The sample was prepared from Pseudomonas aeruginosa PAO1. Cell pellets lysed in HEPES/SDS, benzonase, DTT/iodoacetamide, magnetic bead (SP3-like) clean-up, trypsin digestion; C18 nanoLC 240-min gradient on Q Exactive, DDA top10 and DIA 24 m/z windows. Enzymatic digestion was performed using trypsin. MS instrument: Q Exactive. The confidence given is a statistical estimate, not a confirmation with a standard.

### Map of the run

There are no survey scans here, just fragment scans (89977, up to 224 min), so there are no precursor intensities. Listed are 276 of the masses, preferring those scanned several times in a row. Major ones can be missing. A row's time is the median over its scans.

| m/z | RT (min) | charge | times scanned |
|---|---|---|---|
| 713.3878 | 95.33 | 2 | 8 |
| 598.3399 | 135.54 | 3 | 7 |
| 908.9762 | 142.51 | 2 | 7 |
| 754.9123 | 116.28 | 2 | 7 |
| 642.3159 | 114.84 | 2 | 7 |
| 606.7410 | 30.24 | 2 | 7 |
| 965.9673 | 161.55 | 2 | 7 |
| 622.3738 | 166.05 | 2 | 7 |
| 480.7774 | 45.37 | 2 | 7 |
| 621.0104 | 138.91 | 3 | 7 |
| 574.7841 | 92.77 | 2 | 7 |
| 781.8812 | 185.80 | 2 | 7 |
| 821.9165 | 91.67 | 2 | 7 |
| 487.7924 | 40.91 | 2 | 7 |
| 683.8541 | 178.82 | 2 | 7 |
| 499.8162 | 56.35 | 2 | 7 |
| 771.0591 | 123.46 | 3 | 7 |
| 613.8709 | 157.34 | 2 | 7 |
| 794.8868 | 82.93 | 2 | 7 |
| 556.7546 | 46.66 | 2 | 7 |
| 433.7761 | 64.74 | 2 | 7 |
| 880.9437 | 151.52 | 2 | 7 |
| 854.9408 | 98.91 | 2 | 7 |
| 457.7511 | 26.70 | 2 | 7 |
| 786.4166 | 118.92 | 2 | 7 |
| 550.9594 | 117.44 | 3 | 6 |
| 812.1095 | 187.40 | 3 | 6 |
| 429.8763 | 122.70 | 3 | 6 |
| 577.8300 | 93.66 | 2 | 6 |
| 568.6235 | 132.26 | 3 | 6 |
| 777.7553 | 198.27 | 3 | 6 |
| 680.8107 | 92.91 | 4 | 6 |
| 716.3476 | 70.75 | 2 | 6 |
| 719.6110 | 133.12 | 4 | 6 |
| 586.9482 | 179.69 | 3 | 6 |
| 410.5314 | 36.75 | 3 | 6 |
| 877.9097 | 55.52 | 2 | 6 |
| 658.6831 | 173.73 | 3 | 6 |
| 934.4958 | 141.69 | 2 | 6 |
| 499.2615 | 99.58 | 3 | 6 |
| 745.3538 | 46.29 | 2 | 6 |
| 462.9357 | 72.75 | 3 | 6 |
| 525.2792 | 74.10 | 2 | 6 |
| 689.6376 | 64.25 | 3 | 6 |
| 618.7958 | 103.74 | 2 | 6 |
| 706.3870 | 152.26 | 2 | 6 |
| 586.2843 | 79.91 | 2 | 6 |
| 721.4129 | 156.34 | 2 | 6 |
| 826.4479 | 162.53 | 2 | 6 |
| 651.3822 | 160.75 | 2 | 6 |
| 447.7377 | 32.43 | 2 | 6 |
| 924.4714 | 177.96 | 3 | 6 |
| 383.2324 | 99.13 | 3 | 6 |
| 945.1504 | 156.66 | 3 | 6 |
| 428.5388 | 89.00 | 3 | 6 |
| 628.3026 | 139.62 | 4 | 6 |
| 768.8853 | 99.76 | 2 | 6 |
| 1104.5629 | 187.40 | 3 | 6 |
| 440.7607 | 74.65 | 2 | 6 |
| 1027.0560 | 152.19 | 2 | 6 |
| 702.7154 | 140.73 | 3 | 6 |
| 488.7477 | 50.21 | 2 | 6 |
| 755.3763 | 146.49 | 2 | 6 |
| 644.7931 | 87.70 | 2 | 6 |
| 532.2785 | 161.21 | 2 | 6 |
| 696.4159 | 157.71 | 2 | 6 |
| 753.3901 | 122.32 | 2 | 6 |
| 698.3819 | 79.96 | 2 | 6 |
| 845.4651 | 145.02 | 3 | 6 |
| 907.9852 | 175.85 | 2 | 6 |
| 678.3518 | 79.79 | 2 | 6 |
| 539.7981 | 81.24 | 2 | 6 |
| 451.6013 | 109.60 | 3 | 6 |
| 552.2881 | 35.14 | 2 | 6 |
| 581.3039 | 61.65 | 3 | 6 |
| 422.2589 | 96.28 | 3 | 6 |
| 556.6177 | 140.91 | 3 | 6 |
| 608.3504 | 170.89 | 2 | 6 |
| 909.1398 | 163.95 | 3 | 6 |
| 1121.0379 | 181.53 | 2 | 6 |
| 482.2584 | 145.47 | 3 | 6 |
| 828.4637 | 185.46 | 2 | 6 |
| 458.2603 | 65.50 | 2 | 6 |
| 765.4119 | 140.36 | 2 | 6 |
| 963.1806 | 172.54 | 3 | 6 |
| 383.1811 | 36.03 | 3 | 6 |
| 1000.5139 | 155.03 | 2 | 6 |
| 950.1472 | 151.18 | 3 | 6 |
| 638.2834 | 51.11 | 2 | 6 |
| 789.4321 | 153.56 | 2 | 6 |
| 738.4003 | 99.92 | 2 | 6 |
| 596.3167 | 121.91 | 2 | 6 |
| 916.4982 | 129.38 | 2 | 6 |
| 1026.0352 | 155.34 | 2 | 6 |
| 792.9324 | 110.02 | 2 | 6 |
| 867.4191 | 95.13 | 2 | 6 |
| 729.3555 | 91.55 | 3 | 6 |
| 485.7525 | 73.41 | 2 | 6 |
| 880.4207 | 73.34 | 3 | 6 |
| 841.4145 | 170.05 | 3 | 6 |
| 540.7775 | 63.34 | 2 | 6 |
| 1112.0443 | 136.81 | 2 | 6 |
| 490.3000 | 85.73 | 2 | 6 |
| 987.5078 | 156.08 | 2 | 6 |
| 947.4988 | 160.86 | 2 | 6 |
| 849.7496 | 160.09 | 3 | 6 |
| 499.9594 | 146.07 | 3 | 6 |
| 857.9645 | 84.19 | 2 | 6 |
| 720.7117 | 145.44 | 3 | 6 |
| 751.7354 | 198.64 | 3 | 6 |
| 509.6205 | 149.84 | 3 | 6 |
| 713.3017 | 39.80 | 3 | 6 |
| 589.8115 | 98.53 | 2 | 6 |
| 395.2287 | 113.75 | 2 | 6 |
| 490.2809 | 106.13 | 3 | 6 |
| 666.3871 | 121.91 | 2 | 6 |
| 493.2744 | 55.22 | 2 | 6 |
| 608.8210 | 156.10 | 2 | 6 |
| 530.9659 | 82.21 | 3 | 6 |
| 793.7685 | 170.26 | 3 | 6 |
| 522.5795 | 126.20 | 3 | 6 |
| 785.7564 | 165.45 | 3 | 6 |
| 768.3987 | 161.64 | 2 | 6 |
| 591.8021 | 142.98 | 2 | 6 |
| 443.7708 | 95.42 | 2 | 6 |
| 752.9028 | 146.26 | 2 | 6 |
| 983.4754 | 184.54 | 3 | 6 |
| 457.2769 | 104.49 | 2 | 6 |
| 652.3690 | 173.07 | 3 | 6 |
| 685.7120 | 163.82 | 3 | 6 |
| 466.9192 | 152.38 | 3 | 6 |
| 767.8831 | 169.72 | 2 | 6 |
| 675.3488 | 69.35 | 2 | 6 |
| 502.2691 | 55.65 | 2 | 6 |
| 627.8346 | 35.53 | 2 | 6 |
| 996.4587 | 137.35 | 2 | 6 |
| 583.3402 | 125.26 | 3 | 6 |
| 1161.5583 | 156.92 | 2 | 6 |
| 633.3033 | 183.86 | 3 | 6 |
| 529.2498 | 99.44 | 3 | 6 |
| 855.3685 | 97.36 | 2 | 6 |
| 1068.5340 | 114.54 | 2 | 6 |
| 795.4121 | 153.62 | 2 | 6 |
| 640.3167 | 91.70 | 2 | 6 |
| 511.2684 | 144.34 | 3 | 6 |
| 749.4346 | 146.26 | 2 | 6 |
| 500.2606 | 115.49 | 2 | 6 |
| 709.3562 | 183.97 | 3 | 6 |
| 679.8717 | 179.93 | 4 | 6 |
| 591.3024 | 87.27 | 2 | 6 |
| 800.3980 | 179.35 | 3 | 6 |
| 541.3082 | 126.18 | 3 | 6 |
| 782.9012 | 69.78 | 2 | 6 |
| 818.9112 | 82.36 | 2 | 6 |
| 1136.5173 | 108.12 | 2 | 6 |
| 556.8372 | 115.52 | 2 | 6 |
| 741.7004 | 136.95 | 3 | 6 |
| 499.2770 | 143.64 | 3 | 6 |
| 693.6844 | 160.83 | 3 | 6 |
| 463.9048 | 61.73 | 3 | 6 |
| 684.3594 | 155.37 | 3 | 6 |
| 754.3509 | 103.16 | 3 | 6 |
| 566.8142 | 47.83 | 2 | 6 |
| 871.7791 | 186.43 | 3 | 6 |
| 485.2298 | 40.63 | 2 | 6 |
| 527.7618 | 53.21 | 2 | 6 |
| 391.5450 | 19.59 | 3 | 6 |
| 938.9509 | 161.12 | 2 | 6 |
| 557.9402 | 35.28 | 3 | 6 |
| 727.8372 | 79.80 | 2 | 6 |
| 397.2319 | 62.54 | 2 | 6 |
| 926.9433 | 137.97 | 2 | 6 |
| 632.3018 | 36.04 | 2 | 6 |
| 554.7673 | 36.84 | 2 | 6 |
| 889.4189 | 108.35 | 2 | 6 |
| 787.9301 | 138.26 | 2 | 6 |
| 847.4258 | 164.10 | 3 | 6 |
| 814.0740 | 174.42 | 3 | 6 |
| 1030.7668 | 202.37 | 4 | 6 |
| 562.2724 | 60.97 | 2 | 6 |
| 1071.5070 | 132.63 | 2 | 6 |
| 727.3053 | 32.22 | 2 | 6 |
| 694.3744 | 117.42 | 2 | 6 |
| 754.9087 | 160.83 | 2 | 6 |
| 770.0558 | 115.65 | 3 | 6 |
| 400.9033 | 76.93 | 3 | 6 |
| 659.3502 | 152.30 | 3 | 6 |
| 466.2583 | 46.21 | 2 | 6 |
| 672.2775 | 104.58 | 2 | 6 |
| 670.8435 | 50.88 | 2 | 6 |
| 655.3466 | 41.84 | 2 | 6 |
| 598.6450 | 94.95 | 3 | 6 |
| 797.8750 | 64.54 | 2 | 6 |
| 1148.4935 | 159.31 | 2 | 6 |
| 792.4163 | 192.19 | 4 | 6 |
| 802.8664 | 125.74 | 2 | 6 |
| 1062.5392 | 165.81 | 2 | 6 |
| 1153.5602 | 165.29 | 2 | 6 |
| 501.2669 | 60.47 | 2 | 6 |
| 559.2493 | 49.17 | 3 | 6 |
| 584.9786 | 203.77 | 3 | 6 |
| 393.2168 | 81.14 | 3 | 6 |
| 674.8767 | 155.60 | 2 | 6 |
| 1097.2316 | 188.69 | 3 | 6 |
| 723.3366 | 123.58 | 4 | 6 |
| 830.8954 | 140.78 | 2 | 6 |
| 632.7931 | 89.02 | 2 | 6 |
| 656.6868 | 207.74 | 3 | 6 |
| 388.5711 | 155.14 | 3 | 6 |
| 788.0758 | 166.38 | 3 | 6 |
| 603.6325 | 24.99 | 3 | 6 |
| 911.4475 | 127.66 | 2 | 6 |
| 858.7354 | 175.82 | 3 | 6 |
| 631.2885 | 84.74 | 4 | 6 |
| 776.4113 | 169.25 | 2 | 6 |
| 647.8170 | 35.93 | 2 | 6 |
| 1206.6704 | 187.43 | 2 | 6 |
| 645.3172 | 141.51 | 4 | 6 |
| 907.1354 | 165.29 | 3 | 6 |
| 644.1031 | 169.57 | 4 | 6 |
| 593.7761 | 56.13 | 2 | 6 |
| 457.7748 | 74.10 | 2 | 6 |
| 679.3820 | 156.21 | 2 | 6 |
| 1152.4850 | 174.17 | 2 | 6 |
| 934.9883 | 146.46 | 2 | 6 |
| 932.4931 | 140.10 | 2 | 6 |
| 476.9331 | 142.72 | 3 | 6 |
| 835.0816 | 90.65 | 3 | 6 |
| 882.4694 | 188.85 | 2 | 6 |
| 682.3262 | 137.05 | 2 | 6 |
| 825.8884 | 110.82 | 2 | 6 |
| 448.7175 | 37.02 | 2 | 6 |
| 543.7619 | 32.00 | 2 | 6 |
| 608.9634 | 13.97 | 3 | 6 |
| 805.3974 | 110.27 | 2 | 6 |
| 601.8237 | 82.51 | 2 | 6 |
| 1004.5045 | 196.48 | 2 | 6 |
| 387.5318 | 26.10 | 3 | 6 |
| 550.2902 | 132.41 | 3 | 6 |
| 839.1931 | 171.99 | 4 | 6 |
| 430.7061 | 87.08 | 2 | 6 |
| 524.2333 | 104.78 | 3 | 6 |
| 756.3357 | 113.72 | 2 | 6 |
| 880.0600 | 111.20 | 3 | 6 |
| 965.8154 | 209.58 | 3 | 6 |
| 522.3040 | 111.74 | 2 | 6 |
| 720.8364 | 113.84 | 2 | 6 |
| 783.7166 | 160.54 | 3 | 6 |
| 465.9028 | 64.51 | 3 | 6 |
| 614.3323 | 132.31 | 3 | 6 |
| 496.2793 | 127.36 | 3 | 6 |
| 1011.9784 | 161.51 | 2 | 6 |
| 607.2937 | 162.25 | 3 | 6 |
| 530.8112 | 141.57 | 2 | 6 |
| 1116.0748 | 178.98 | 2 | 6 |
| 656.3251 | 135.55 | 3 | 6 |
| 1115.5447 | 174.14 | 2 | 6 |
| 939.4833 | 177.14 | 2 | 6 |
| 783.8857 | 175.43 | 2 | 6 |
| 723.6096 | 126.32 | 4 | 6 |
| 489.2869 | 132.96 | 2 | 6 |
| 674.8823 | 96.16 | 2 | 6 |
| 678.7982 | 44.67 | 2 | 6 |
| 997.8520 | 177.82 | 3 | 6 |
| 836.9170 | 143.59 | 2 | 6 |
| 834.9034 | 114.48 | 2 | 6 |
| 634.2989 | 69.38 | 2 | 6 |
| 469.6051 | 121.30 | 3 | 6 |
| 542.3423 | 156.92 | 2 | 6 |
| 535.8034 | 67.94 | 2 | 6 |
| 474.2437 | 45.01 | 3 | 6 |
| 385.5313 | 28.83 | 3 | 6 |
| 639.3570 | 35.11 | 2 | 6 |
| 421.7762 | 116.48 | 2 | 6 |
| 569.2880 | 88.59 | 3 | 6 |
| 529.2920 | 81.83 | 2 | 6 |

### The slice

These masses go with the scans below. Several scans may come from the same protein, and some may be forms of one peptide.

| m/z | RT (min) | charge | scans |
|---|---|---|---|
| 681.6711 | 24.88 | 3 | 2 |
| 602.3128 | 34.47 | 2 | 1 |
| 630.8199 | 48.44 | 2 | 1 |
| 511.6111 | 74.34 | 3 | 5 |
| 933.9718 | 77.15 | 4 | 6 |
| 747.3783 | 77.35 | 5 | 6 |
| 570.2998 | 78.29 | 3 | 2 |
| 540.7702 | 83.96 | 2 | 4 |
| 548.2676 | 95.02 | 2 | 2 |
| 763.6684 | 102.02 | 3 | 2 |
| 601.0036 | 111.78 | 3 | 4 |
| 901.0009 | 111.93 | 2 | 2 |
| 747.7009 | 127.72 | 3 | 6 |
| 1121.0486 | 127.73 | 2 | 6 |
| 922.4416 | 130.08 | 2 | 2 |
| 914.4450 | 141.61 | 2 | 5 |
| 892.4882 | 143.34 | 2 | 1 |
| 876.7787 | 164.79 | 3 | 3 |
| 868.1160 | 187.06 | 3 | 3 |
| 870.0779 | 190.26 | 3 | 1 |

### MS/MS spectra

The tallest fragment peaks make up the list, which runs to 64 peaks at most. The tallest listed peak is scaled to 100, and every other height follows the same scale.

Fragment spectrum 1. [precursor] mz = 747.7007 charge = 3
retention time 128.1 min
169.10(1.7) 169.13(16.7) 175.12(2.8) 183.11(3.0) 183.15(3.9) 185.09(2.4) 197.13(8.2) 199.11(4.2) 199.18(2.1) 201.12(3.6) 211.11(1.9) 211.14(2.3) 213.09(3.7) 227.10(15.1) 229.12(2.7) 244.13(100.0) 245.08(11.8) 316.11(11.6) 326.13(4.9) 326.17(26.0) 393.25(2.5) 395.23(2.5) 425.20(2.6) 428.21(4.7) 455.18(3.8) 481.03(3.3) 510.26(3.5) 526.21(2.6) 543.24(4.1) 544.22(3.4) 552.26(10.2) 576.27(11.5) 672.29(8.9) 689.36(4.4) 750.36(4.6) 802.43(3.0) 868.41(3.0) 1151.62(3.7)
Putative peptide: EVDEAQPVPVPTPEPLDPSPQ
Conf.: 90%
Next best: nothing close
Source protein: Outer membrane protein assembly factor BamE (bamE, O68562)
Fragment assignments: [(244.13, "y2"), (428.21, "y4"), (543.24, "y5"), (229.12, "b2"), (544.22, "b5"), (672.29, "b6"), (868.41, "b8"), (227.10, "y2-NH3"), (211.11, "b2-H2O"), (326.13, "b3-H2O"), (455.18, "b4-H2O"), (526.21, "b5-H2O"), (201.12, "a2"), (169.13, "internal PV-CO"), (183.15, "internal PL-CO"), (185.09, "internal PS"), (197.13, "internal PV"), (199.11, "internal PT"), (211.14, "internal PL"), (213.09, "internal DP"), (245.08, "internal DE"), (316.11, "internal DEA"), (326.17, "internal PLD"), (393.25, "internal PVPV"), (395.23, "internal PVPT"), (425.20, "internal PTPE"), (510.26, "internal PLDPS"), (552.26, "internal PEPLD")]

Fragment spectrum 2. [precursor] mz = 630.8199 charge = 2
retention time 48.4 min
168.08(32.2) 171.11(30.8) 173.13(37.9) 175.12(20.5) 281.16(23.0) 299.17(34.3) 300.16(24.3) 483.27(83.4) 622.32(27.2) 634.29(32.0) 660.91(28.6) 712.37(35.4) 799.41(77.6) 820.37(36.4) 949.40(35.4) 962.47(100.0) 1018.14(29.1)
Putative peptide: QGLYSTQPNPR
Conf.: 99%
Next best: nothing close
Source protein: Riboflavin biosynthesis protein RibD (ribD, Q9HWX2)
Fragment assignments: [(175.12, "y1"), (483.27, "y4"), (712.37, "y6"), (799.41, "y7"), (962.47, "y8"), (299.17, "b3"), (168.08, "b2-H2O"), (281.16, "b3-H2O"), (171.11, "internal GL")]

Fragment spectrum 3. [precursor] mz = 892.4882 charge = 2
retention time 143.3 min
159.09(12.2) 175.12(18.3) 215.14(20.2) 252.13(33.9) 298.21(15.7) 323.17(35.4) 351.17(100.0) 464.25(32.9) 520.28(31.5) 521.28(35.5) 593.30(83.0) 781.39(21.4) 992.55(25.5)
Putative peptide: [Gln->pyro-Glu]-QPAALTNLTGIKPTYGR
Conf.: 90%
Next best: nothing close
Source protein: Glutamyl-tRNA(Gln) amidotransferase subunit A (gatA, Q9HVT8)
Fragment assignments: [(175.12, "y1"), (593.30, "y5"), (992.55, "y9"), (351.17, "b4"), (464.25, "b5"), (252.13, "a3"), (323.17, "a4"), (215.14, "internal LT")]

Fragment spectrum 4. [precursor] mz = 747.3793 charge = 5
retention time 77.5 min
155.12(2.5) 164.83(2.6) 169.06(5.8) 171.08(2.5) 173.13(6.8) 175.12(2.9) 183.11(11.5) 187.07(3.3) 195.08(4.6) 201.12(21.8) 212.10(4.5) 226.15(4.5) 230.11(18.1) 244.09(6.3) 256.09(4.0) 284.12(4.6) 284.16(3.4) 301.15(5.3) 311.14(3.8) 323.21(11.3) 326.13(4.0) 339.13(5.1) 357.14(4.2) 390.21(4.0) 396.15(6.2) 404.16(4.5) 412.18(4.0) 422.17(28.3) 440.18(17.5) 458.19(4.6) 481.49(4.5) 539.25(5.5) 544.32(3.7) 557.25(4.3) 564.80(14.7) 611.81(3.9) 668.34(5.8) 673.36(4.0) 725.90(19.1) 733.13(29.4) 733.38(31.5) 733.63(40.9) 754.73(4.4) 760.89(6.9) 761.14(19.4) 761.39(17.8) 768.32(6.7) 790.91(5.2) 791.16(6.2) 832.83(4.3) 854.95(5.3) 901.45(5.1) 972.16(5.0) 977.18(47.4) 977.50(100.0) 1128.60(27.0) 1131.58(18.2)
Putative peptide: EGSTTVTQPADQQKPEAQKEEPPKPGSTLEQLQR
Conf.: 90%
Next best: nothing close
Source protein: Outer membrane protein assembly factor BamE (bamE, O68562)
Fragment assignments: [(175.12, "y1"), (544.32, "y4"), (673.36, "y5"), (1128.60, "y10"), (564.80, "y10 2+"), (725.90, "y13 2+"), (854.95, "y15 2+"), (1131.58, "y20 2+"), (754.73, "y20 3+"), (977.18, "y26 3+"), (187.07, "b2"), (901.45, "b25 3+"), (169.06, "b2-H2O"), (256.09, "b3-H2O"), (357.14, "b4-H2O"), (458.19, "b5-H2O"), (557.25, "b6-H2O"), (284.12, "internal PAD"), (323.21, "internal PPK"), (412.18, "internal QPAD"), (668.34, "internal PADQQK")]

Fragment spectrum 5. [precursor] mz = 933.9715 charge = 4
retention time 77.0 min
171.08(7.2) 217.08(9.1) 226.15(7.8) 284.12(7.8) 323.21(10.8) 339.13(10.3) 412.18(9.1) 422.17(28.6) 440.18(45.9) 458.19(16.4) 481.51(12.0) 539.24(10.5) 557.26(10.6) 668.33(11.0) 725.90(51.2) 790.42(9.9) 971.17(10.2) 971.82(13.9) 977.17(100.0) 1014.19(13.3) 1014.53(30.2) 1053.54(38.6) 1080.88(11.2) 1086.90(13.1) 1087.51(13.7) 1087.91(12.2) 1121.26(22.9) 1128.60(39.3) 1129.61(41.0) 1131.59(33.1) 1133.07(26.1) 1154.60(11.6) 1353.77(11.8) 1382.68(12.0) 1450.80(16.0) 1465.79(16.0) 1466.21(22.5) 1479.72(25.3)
The same neutral mass as scan 4, in a different charge state and at about the same time. Shared peaks include that scan's y10, y13 2+, y20 2+ and y26 3+.
Putative peptide: EGSTTVTQPADQQKPEAQKEEPPKPGSTLEQLQR
Conf.: 60%
Next best: something unlisted (40%)
Source protein: Outer membrane protein assembly factor BamE (bamE, O68562), if the peptide is right
Fragment assignments: [(1128.60, "y10"), (1353.77, "y12"), (1450.80, "y13"), (725.90, "y13 2+"), (790.42, "y14 2+"), (1131.59, "y20 2+"), (977.17, "y26 3+"), (1053.54, "y28 3+"), (1087.51, "b11"), (1014.53, "y9-NH3"), (458.19, "b5-H2O"), (557.26, "b6-H2O"), (226.15, "internal KP"), (323.21, "internal PPK"), (412.18, "internal QPAD"), (668.33, "internal PADQQK"), (1129.61, "y10 M+1")]

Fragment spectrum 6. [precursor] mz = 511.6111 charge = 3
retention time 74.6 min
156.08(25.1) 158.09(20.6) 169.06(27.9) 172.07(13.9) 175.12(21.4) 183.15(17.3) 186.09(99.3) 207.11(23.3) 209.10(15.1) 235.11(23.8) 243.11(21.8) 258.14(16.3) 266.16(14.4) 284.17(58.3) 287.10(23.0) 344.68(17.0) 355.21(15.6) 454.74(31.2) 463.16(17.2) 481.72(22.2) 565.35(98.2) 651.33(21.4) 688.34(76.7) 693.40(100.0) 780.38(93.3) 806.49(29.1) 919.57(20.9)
Putative peptide: ANGENGALLGAPIAHK
Conf.: 99%
Next best: nothing close
Source protein: Glutamyl-tRNA(Gln) amidotransferase subunit A (gatA, Q9HVT8)
Fragment assignments: [(284.17, "y2"), (355.21, "y3"), (565.35, "y5"), (693.40, "y7"), (806.49, "y8"), (919.57, "y9"), (186.09, "b2"), (243.11, "b3"), (169.06, "b2-NH3"), (158.09, "a2"), (172.07, "internal NG"), (209.10, "internal AH")]

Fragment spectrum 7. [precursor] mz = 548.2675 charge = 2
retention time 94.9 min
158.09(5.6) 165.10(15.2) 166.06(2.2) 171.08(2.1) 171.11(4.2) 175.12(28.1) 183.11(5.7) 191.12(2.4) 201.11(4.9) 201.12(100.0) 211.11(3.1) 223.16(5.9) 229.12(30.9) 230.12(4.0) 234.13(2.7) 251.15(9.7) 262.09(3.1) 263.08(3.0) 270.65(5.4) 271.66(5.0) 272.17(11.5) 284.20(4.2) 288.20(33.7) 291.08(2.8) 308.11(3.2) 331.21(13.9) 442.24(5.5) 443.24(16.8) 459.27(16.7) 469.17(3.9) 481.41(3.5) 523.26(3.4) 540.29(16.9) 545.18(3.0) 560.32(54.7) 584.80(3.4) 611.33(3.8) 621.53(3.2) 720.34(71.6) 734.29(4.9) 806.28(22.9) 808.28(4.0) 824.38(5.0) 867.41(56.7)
Putative peptide: DLFC[Carbamidomethyl]TQGVR
Conf.: 99%
Next best: nothing close
Source protein: Glutamyl-tRNA(Gln) amidotransferase subunit A (gatA, Q9HVT8)
Fragment assignments: [(175.12, "y1"), (331.21, "y3"), (459.27, "y4"), (560.32, "y5"), (720.34, "y6"), (867.41, "y7"), (229.12, "b2"), (158.09, "y1-NH3"), (442.24, "y4-NH3"), (271.66, "y5-H2O 2+"), (211.11, "b2-H2O"), (201.12, "a2"), (262.09, "internal C[Carbamidomethyl]T"), (308.11, "internal FC[Carbamidomethyl]")]

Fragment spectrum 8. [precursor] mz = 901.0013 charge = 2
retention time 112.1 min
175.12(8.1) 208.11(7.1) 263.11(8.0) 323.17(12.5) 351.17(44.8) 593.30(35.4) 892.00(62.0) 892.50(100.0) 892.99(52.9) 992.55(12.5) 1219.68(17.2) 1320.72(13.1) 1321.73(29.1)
Against scan 3, this peptide measures about 17.03 Da heavier. Recurring here: that scan's y1, y5 and y9.
Putative peptide: QPAALTNLTGIKPTYGR
Conf.: 90%
Next best: nothing close
Source protein: Glutamyl-tRNA(Gln) amidotransferase subunit A (gatA, Q9HVT8)
Fragment assignments: [(175.12, "y1"), (593.30, "y5"), (992.55, "y9"), (1219.68, "y11"), (1320.72, "y12"), (208.11, "b2-H2O"), (351.17, "b4-NH3"), (892.00, "precursor-H2O 2+"), (892.50, "precursor-H2O 2+ M+1")]

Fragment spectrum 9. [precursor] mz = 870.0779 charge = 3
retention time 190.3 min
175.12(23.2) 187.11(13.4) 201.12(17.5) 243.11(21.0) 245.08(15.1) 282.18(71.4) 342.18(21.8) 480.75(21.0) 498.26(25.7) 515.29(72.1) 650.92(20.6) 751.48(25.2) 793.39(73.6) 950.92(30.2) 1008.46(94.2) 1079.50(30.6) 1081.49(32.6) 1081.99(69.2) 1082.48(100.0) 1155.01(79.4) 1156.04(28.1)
Putative peptide: VSLFFNDSDQLAGLNGDFMPGVSR, carrying a sodium ion in place of a proton (+21.982 Da) at an undetermined site
Conf.: 40%
Next best: something unlisted (60%)
Source protein: Outer membrane protein assembly factor BamE (bamE, O68562), if the peptide is right
Fragment assignments: [(175.12, "y1"), (515.29, "y5"), (793.39, "y7"), (1079.50, "y10"), (950.92, "y18 2+"), (1081.49, "y20 2+"), (1155.01, "y21 2+"), (187.11, "b2"), (498.26, "y5-NH3"), (282.18, "b3-H2O"), (201.12, "internal SL"), (342.18, "internal GLNG"), (1081.99, "y20 2+ M+1"), (1082.48, "y20 2+ M+2")]

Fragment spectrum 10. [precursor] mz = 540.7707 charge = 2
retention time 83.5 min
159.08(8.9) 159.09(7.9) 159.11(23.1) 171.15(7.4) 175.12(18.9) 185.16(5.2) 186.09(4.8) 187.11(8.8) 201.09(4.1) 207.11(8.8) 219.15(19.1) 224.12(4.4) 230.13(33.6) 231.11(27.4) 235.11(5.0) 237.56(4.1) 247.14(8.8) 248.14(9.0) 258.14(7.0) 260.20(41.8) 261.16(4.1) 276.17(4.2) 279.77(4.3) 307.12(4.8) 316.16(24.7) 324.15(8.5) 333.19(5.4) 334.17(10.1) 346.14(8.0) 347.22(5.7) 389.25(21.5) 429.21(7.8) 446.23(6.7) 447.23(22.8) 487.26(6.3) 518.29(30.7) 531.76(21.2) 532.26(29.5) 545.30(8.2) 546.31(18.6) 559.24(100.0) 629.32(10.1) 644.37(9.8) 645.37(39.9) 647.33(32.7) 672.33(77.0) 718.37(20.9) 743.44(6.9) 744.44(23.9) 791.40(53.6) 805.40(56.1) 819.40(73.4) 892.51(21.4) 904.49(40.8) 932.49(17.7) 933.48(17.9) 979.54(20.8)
Putative peptide: QFSAEELTR
Conf.: 99%
Next best: nothing close
Source protein: Glutamyl-tRNA(Gln) amidotransferase subunit A (gatA, Q9HVT8)
Fragment assignments: [(175.12, "y1"), (276.17, "y2"), (389.25, "y3"), (518.29, "y4"), (647.33, "y5"), (718.37, "y6"), (805.40, "y7"), (629.32, "y5-H2O"), (346.14, "b3-NH3"), (248.14, "a2"), (531.76, "precursor-H2O 2+"), (532.26, "precursor-NH3 2+")]

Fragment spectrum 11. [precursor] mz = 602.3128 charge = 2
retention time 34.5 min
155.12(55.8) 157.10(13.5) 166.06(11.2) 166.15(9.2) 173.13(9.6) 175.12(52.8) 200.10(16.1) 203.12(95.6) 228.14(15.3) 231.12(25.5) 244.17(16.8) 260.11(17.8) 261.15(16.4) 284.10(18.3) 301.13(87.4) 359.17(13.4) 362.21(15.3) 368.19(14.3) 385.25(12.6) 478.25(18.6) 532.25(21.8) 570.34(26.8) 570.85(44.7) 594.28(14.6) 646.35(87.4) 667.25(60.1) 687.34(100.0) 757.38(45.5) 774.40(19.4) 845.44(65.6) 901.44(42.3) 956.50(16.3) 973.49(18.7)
Putative peptide: VMQAQGGGLTNK
Conf.: 99%
Next best: nothing close
Source protein: Serine hydroxymethyltransferase 2 (glyA2, Q9I138)
Fragment assignments: [(261.15, "y2"), (362.21, "y3"), (646.35, "y7"), (774.40, "y8"), (845.44, "y9"), (231.12, "b2"), (359.17, "b3"), (757.38, "y8-NH3"), (956.50, "y10-NH3"), (478.25, "y10-H2O 2+"), (203.12, "a2"), (228.14, "internal GGL")]

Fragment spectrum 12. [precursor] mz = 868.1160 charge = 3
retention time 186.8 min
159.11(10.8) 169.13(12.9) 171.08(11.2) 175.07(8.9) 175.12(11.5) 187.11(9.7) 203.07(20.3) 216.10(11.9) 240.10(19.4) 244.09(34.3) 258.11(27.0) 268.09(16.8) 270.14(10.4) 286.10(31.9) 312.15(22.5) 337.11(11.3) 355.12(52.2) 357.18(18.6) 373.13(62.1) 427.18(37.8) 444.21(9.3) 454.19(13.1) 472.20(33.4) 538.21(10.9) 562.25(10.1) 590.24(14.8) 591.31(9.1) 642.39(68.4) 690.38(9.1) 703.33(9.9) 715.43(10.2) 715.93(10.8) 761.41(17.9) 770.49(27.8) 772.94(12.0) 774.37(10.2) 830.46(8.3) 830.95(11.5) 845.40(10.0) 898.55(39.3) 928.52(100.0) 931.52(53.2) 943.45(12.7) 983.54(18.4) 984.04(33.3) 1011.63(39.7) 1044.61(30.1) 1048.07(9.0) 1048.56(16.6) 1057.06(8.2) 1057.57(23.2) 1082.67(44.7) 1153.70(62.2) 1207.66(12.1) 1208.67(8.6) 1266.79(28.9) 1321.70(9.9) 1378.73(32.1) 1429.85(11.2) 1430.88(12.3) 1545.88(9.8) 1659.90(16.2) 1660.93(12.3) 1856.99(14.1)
Putative peptide: DSTSVEQPVDDYLAALQKPLSGLR
Conf.: 99%
Next best: nothing close
Source protein: Glutamyl-tRNA(Gln) amidotransferase subunit A (gatA, Q9HVT8)
Fragment assignments: [(175.12, "y1"), (642.39, "y6"), (770.49, "y7"), (898.55, "y8"), (1011.63, "y9"), (1082.67, "y10"), (1153.70, "y11"), (1266.79, "y12"), (1429.85, "y13"), (715.43, "y13 2+"), (772.94, "y14 2+"), (1659.90, "y15"), (830.46, "y15 2+"), (928.52, "y17 2+"), (1057.06, "y19 2+"), (203.07, "b2"), (983.54, "y18-H2O 2+"), (984.04, "y18-NH3 2+"), (1048.07, "y19-H2O 2+"), (1048.56, "y19-NH3 2+"), (286.10, "b3-H2O"), (373.13, "b4-H2O"), (472.20, "b5-H2O"), (175.07, "a2"), (159.11, "internal SV-CO"), (187.11, "internal SV"), (240.10, "internal EQ-H2O"), (258.11, "internal EQ"), (312.15, "internal PVD"), (427.18, "internal PVDD"), (444.21, "internal SVEQ"), (590.24, "internal PVDDY"), (703.33, "internal PVDDYL"), (715.93, "y13 2+ M+1"), (830.95, "y15 2+ M+1")]
Probable co-eluting peptide: NEIGNYLGLAVETVSR [z=2] - b2 244.09, b3 357.18, y5 591.31, y6 690.38, y7 761.41, y9 931.52, y10 1044.61, y13 1378.73

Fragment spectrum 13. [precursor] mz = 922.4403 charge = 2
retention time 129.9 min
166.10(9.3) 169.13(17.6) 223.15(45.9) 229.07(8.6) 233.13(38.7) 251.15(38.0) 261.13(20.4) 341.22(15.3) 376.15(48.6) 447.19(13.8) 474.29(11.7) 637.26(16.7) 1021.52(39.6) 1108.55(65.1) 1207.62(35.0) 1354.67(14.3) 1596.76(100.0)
Putative peptide: M[Oxidation]LDNFVSPYDATVVEK
Conf.: 90%
Next best: nothing close
Source protein: Glutamyl-tRNA(Gln) amidotransferase subunit A (gatA, Q9HVT8)
Fragment assignments: [(474.29, "y4"), (1021.52, "y9"), (1108.55, "y10"), (1207.62, "y11"), (1354.67, "y12"), (261.13, "b2"), (376.15, "b3"), (637.26, "b5"), (233.13, "a2"), (447.19, "internal PYDA")]

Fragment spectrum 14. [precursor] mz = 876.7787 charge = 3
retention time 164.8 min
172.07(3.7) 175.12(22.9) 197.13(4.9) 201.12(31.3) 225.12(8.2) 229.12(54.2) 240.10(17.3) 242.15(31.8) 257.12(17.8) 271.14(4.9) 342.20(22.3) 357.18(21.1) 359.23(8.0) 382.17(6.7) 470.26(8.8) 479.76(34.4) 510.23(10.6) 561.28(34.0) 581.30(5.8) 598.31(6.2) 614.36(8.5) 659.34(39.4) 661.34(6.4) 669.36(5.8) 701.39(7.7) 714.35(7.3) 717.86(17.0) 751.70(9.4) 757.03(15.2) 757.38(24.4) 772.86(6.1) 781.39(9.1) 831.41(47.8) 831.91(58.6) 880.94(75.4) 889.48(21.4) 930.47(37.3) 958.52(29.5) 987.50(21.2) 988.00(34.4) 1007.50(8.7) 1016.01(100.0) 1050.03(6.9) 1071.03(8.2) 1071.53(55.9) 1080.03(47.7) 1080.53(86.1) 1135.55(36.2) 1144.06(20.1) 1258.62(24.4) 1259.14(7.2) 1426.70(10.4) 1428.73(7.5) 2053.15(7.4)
Putative peptide: IDIQQGNVVTQDMIDQLRPGMTR
Conf.: 99%
Next best: nothing close
Source protein: Outer membrane protein assembly factor BamE (bamE, O68562)
Fragment assignments: [(175.12, "y1"), (561.28, "y5"), (958.52, "y8"), (479.76, "y8 2+"), (659.34, "y11 2+"), (831.41, "y14 2+"), (880.94, "y15 2+"), (930.47, "y16 2+"), (987.50, "y17 2+"), (1016.01, "y18 2+"), (1080.03, "y19 2+"), (1144.06, "y20 2+"), (229.12, "b2"), (342.20, "b3"), (470.26, "b4"), (1007.50, "y18-NH3 2+"), (1071.03, "y19-H2O 2+"), (1071.53, "y19-NH3 2+"), (1135.55, "y20-NH3 2+"), (581.30, "b5-NH3"), (201.12, "a2"), (172.07, "internal GN"), (242.15, "internal IQ"), (257.12, "internal QQ"), (271.14, "internal GNV"), (357.18, "internal DIQ"), (831.91, "y14 2+ M+1"), (988.00, "y17 2+ M+1"), (1080.53, "y19 2+ M+1")]

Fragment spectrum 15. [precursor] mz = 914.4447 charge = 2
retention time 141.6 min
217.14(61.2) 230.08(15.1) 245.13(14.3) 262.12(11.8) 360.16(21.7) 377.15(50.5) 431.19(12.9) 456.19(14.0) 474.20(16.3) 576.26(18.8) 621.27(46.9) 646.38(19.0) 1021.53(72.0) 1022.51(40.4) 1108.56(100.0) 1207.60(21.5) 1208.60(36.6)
Relative to scan 13, this peptide measures about 15.99 Da lighter. Recurring here: that scan's y9, y10 and y11. Shifted by that mass: that scan's b2 to 245.13, b3 to 360.16, b5 to 621.27.
Putative peptide: MLDNFVSPYDATVVEK
Conf.: 90%
Next best: nothing close
Source protein: Glutamyl-tRNA(Gln) amidotransferase subunit A (gatA, Q9HVT8)
Fragment assignments: [(646.38, "y6"), (1021.53, "y9"), (1108.56, "y10"), (1207.60, "y11"), (245.13, "b2"), (360.16, "b3"), (474.20, "b4"), (621.27, "b5"), (456.19, "b4-H2O"), (217.14, "a2"), (230.08, "internal DN"), (262.12, "internal NF"), (377.15, "internal DNF")]

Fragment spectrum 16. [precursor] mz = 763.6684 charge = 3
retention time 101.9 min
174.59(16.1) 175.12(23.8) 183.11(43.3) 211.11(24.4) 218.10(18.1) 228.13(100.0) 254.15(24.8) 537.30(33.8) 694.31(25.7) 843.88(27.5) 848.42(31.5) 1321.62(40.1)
Putative peptide: LNMDEFAM[Oxidation]GSSNQSSHYGAVK
Conf.: 75%
Next best: LNM[Oxidation]DEFAMGSSNQSSHYGAVK (15%)
Localization is not certain.
Source protein: Glutamyl-tRNA(Gln) amidotransferase subunit A (gatA, Q9HVT8)
Fragment assignments for the first candidate: [(537.30, "y5"), (848.42, "y8"), (1321.62, "y13"), (843.88, "y16 2+"), (228.13, "b2"), (211.11, "b2-NH3")]

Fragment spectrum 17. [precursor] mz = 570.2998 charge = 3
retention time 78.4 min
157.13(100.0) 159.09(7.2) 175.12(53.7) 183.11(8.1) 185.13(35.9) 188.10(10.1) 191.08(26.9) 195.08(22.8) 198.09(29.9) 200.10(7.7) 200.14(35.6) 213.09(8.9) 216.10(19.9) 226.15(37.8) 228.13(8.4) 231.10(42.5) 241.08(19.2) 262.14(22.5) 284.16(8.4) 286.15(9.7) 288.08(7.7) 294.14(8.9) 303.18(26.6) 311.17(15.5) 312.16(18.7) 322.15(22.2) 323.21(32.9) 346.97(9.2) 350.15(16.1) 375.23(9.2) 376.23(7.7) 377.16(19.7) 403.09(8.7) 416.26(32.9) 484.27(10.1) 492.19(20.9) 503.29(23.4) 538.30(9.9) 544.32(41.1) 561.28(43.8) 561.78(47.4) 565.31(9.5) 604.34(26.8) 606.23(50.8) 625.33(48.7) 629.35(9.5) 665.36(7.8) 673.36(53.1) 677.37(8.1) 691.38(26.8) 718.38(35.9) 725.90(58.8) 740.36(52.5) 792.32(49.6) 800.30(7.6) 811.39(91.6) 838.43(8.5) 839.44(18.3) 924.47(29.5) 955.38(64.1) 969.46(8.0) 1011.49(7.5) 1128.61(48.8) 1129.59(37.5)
Compared with scan 4, this peptide measures about 2023.98 Da lighter. Recurring here: that scan's y1, y4, y5, y10 and y13 2+.
Putative peptide: EEPPKPGSTLEQLQR
Conf.: 99%
Next best: nothing close
Source protein: Outer membrane protein assembly factor BamE (bamE, O68562)
Fragment assignments: [(175.12, "y1"), (303.18, "y2"), (416.26, "y3"), (544.32, "y4"), (673.36, "y5"), (1128.61, "y10"), (677.37, "y12 2+"), (725.90, "y13 2+"), (484.27, "y13 3+"), (286.15, "y2-NH3"), (241.08, "b2-H2O"), (231.10, "a2"), (323.21, "internal PPK")]
Probable co-eluting peptide: AIYWNDDDK [z=2] - b2 185.13, y2 262.14, y3 377.16, y4 492.19, y5 606.23, y6 792.32, y7 955.38

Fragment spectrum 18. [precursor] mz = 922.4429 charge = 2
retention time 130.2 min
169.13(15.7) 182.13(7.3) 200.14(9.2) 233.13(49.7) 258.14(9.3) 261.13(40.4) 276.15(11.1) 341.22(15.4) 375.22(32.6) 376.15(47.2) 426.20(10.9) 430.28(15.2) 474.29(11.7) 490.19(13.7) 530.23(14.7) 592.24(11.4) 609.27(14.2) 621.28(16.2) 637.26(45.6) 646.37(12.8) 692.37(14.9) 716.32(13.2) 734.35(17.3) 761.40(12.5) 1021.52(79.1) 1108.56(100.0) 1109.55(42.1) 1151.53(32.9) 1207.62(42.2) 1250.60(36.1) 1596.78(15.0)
The same precursor as scan 13 and at about the same time. Shared peaks include that scan's b2, b3, b5, y4, y9, y10 and y11.
Putative peptide: M[Oxidation]LDNFVSPYDATVVEK
Conf.: 99%
Next best: nothing close
Source protein: Glutamyl-tRNA(Gln) amidotransferase subunit A (gatA, Q9HVT8)
Fragment assignments: [(276.15, "y2"), (375.22, "y3"), (474.29, "y4"), (646.37, "y6"), (761.40, "y7"), (1021.52, "y9"), (1108.56, "y10"), (1207.62, "y11"), (261.13, "b2"), (376.15, "b3"), (490.19, "b4"), (637.26, "b5"), (258.14, "y2-H2O"), (426.20, "b4-CH4SO"), (233.13, "a2"), (609.27, "a5")]
Probable co-eluting peptide: QYTTVVADTGDFDAIAR [z=2] - y4 430.28, y6 692.37, y11 1151.53, y12 1250.60

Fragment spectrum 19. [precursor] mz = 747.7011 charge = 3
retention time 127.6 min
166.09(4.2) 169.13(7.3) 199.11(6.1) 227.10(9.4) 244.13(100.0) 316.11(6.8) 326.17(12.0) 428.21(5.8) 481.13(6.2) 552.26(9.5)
Putative peptide: EVDEAQPVPVPTPEPLDPSPQ
Conf.: 60%
Next best: something unlisted (40%)
Source protein: Outer membrane protein assembly factor BamE (bamE, O68562), if the peptide is right
Fragment assignments: [(244.13, "y2"), (428.21, "y4"), (227.10, "y2-NH3"), (199.11, "internal PT"), (316.11, "internal DEA"), (326.17, "internal PLD")]

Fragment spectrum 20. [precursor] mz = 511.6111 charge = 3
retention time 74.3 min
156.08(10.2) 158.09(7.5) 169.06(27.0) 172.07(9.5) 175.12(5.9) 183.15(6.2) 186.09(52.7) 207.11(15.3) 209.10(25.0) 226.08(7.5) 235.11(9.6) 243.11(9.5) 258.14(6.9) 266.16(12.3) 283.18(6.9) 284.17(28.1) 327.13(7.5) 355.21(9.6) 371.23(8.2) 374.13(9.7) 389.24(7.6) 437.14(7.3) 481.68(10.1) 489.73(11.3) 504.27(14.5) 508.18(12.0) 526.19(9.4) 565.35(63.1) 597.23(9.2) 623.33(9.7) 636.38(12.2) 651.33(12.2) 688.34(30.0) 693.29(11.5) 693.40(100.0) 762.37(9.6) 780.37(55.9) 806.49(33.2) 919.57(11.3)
Same precursor as scan 6 and at about the same time. Recurring here: scan 6's b2, b3, y2, y3, y5, y7, y8 and y9.
Putative peptide: ANGENGALLGAPIAHK
Conf.: 99%
Next best: nothing close
Source protein: Glutamyl-tRNA(Gln) amidotransferase subunit A (gatA, Q9HVT8)
Fragment assignments: [(284.17, "y2"), (355.21, "y3"), (565.35, "y5"), (283.18, "y5 2+"), (636.38, "y6"), (693.40, "y7"), (806.49, "y8"), (919.57, "y9"), (186.09, "b2"), (243.11, "b3"), (266.16, "y2-H2O"), (169.06, "b2-NH3"), (226.08, "b3-NH3"), (526.19, "b6-NH3"), (597.23, "b7-NH3"), (158.09, "a2"), (172.07, "internal NG"), (209.10, "internal AH")]

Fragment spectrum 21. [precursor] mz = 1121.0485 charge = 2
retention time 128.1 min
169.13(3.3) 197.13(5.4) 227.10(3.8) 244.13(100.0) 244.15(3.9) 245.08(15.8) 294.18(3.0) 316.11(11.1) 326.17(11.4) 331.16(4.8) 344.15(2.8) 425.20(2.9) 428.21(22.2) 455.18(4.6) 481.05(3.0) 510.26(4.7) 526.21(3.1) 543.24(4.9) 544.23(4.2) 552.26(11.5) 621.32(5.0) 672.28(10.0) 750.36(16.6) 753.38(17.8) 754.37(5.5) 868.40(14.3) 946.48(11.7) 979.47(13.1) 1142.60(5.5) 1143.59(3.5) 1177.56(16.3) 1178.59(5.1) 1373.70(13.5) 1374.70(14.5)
The same neutral mass as scan 1, in a different charge state and at about the same time. The peaks in common include that scan's b6, b8, y2, y4 and y5.
Putative peptide: EVDEAQPVPVPTPEPLDPSPQ
Conf.: 99%
Next best: nothing close
Source protein: Outer membrane protein assembly factor BamE (bamE, O68562)
Fragment assignments: [(244.13, "y2"), (331.16, "y3"), (428.21, "y4"), (543.24, "y5"), (753.38, "y7"), (979.47, "y9"), (1373.70, "y13"), (344.15, "b3"), (672.28, "b6"), (868.40, "b8"), (227.10, "y2-NH3"), (455.18, "b4-H2O"), (526.21, "b5-H2O"), (169.13, "internal PV-CO"), (197.13, "internal PV"), (245.08, "internal DE"), (294.18, "internal PVP"), (316.11, "internal DEA"), (326.17, "internal PLD"), (510.26, "internal PLDPS"), (552.26, "internal PEPLD"), (621.32, "internal PVPTPE"), (1374.70, "y13 M+1")]

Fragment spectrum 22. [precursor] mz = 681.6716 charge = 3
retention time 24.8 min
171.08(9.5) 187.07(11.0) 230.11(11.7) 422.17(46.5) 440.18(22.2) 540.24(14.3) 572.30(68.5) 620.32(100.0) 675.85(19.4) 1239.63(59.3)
Putative peptide: EGSTTVTQPADQQKPEAQK
Conf.: 60%
Next best: something unlisted (40%)
Source protein: Outer membrane protein assembly factor BamE (bamE, O68562), if the peptide is right
Fragment assignments: [(572.30, "y5"), (1239.63, "y11"), (620.32, "y11 2+"), (187.07, "b2"), (230.11, "internal TQ"), (540.24, "internal PADQQ")]

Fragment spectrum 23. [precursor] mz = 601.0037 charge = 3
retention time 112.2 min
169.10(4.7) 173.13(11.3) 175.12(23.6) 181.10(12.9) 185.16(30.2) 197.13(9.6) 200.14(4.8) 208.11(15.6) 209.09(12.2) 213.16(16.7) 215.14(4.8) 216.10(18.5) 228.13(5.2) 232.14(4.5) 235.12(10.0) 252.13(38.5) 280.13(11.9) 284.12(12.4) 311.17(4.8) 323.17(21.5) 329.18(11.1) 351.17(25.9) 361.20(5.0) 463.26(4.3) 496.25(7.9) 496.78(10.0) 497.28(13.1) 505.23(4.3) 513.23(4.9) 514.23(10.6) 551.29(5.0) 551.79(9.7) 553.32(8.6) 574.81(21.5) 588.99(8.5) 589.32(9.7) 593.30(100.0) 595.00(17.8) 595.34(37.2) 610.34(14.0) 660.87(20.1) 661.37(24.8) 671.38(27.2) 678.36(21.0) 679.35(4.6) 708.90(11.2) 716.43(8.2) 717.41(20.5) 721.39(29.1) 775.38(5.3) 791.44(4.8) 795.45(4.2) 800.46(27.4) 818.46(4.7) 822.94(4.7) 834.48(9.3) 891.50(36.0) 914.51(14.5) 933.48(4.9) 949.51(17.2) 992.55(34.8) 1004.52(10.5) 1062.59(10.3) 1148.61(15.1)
Same neutral mass as scan 8, at another charge and at about the same time. The peaks in common include scan 8's y1, y5 and y9.
Putative peptide: QPAALTNLTGIKPTYGR
Conf.: 99%
Next best: nothing close
Source protein: Glutamyl-tRNA(Gln) amidotransferase subunit A (gatA, Q9HVT8)
Fragment assignments: [(175.12, "y1"), (232.14, "y2"), (496.25, "y4"), (593.30, "y5"), (721.39, "y6"), (361.20, "y6 2+"), (834.48, "y7"), (891.50, "y8"), (992.55, "y9"), (496.78, "y9 2+"), (553.32, "y10 2+"), (610.34, "y11 2+"), (660.87, "y12 2+"), (717.41, "y13 2+"), (208.11, "b2-H2O"), (209.09, "b2-NH3"), (280.13, "b3-NH3"), (351.17, "b4-NH3"), (463.26, "b5-H2O"), (678.36, "b7-H2O"), (791.44, "b8-H2O"), (949.51, "b10-H2O"), (1062.59, "b11-H2O"), (595.00, "precursor-H2O 3+"), (169.10, "internal PA"), (197.13, "internal LT-H2O"), (200.14, "internal NL-CO"), (215.14, "internal LT"), (216.10, "internal TN"), (228.13, "internal NL"), (311.17, "internal LTN-H2O"), (329.18, "internal LTN"), (595.34, "precursor-H2O 3+ M+1"), (661.37, "y12 2+ M+1")]

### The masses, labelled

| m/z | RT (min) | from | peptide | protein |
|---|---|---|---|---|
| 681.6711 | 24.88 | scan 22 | EGSTTVTQPADQQKPEAQK (uncertain) | bamE, if the peptide is right |
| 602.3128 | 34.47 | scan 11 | VMQAQGGGLTNK | glyA2 |
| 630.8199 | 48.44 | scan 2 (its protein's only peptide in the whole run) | QGLYSTQPNPR | ribD (rests on one peptide) |
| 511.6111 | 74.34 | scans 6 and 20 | ANGENGALLGAPIAHK | gatA |
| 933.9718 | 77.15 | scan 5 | EGSTTVTQPADQQKPEAQKEEPPKPGSTLEQLQR (uncertain) | bamE, if the peptide is right |
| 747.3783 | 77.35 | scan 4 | EGSTTVTQPADQQKPEAQKEEPPKPGSTLEQLQR | bamE |
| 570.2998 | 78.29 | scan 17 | EEPPKPGSTLEQLQR | bamE |
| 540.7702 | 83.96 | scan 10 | QFSAEELTR | gatA |
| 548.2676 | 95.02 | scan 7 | DLFC[Carbamidomethyl]TQGVR | gatA |
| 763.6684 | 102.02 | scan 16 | LNMDEFAM[Oxidation]GSSNQSSHYGAVK (site uncertain) | gatA |
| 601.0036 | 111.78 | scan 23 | QPAALTNLTGIKPTYGR | gatA |
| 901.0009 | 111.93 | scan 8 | QPAALTNLTGIKPTYGR | gatA |
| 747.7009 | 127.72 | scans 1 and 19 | EVDEAQPVPVPTPEPLDPSPQ | bamE |
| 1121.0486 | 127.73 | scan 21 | EVDEAQPVPVPTPEPLDPSPQ | bamE |
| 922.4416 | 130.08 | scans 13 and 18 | M[Oxidation]LDNFVSPYDATVVEK | gatA |
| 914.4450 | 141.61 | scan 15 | MLDNFVSPYDATVVEK | gatA |
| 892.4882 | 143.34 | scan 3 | [Gln->pyro-Glu]-QPAALTNLTGIKPTYGR | gatA |
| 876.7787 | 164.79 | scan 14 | IDIQQGNVVTQDMIDQLRPGMTR | bamE |
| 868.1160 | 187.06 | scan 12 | DSTSVEQPVDDYLAALQKPLSGLR | gatA |
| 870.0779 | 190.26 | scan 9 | VSLFFNDSDQLAGLNGDFMPGVSR + a sodium ion in place of a proton (+21.982 Da) (site open) (only a guess) | bamE, if the peptide is right |

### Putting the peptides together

- Scans 1, 4, 14, 17 and 21: 4 peptides of Outer membrane protein assembly factor BamE (bamE, O68562). These scans cover residues 30-52 and 122-176 of its 176 residues. Scans 5, 9, 19 and 22 may belong here too.
- Scans 3, 6, 7, 8, 10, 12, 13, 15, 16, 18, 20 and 23: 7 peptides of Glutamyl-tRNA(Gln) amidotransferase subunit A (gatA, Q9HVT8). These scans cover residues 18-26, 62-86, 93-108, 120-140, 179-195 and 235-258 of its 484 residues.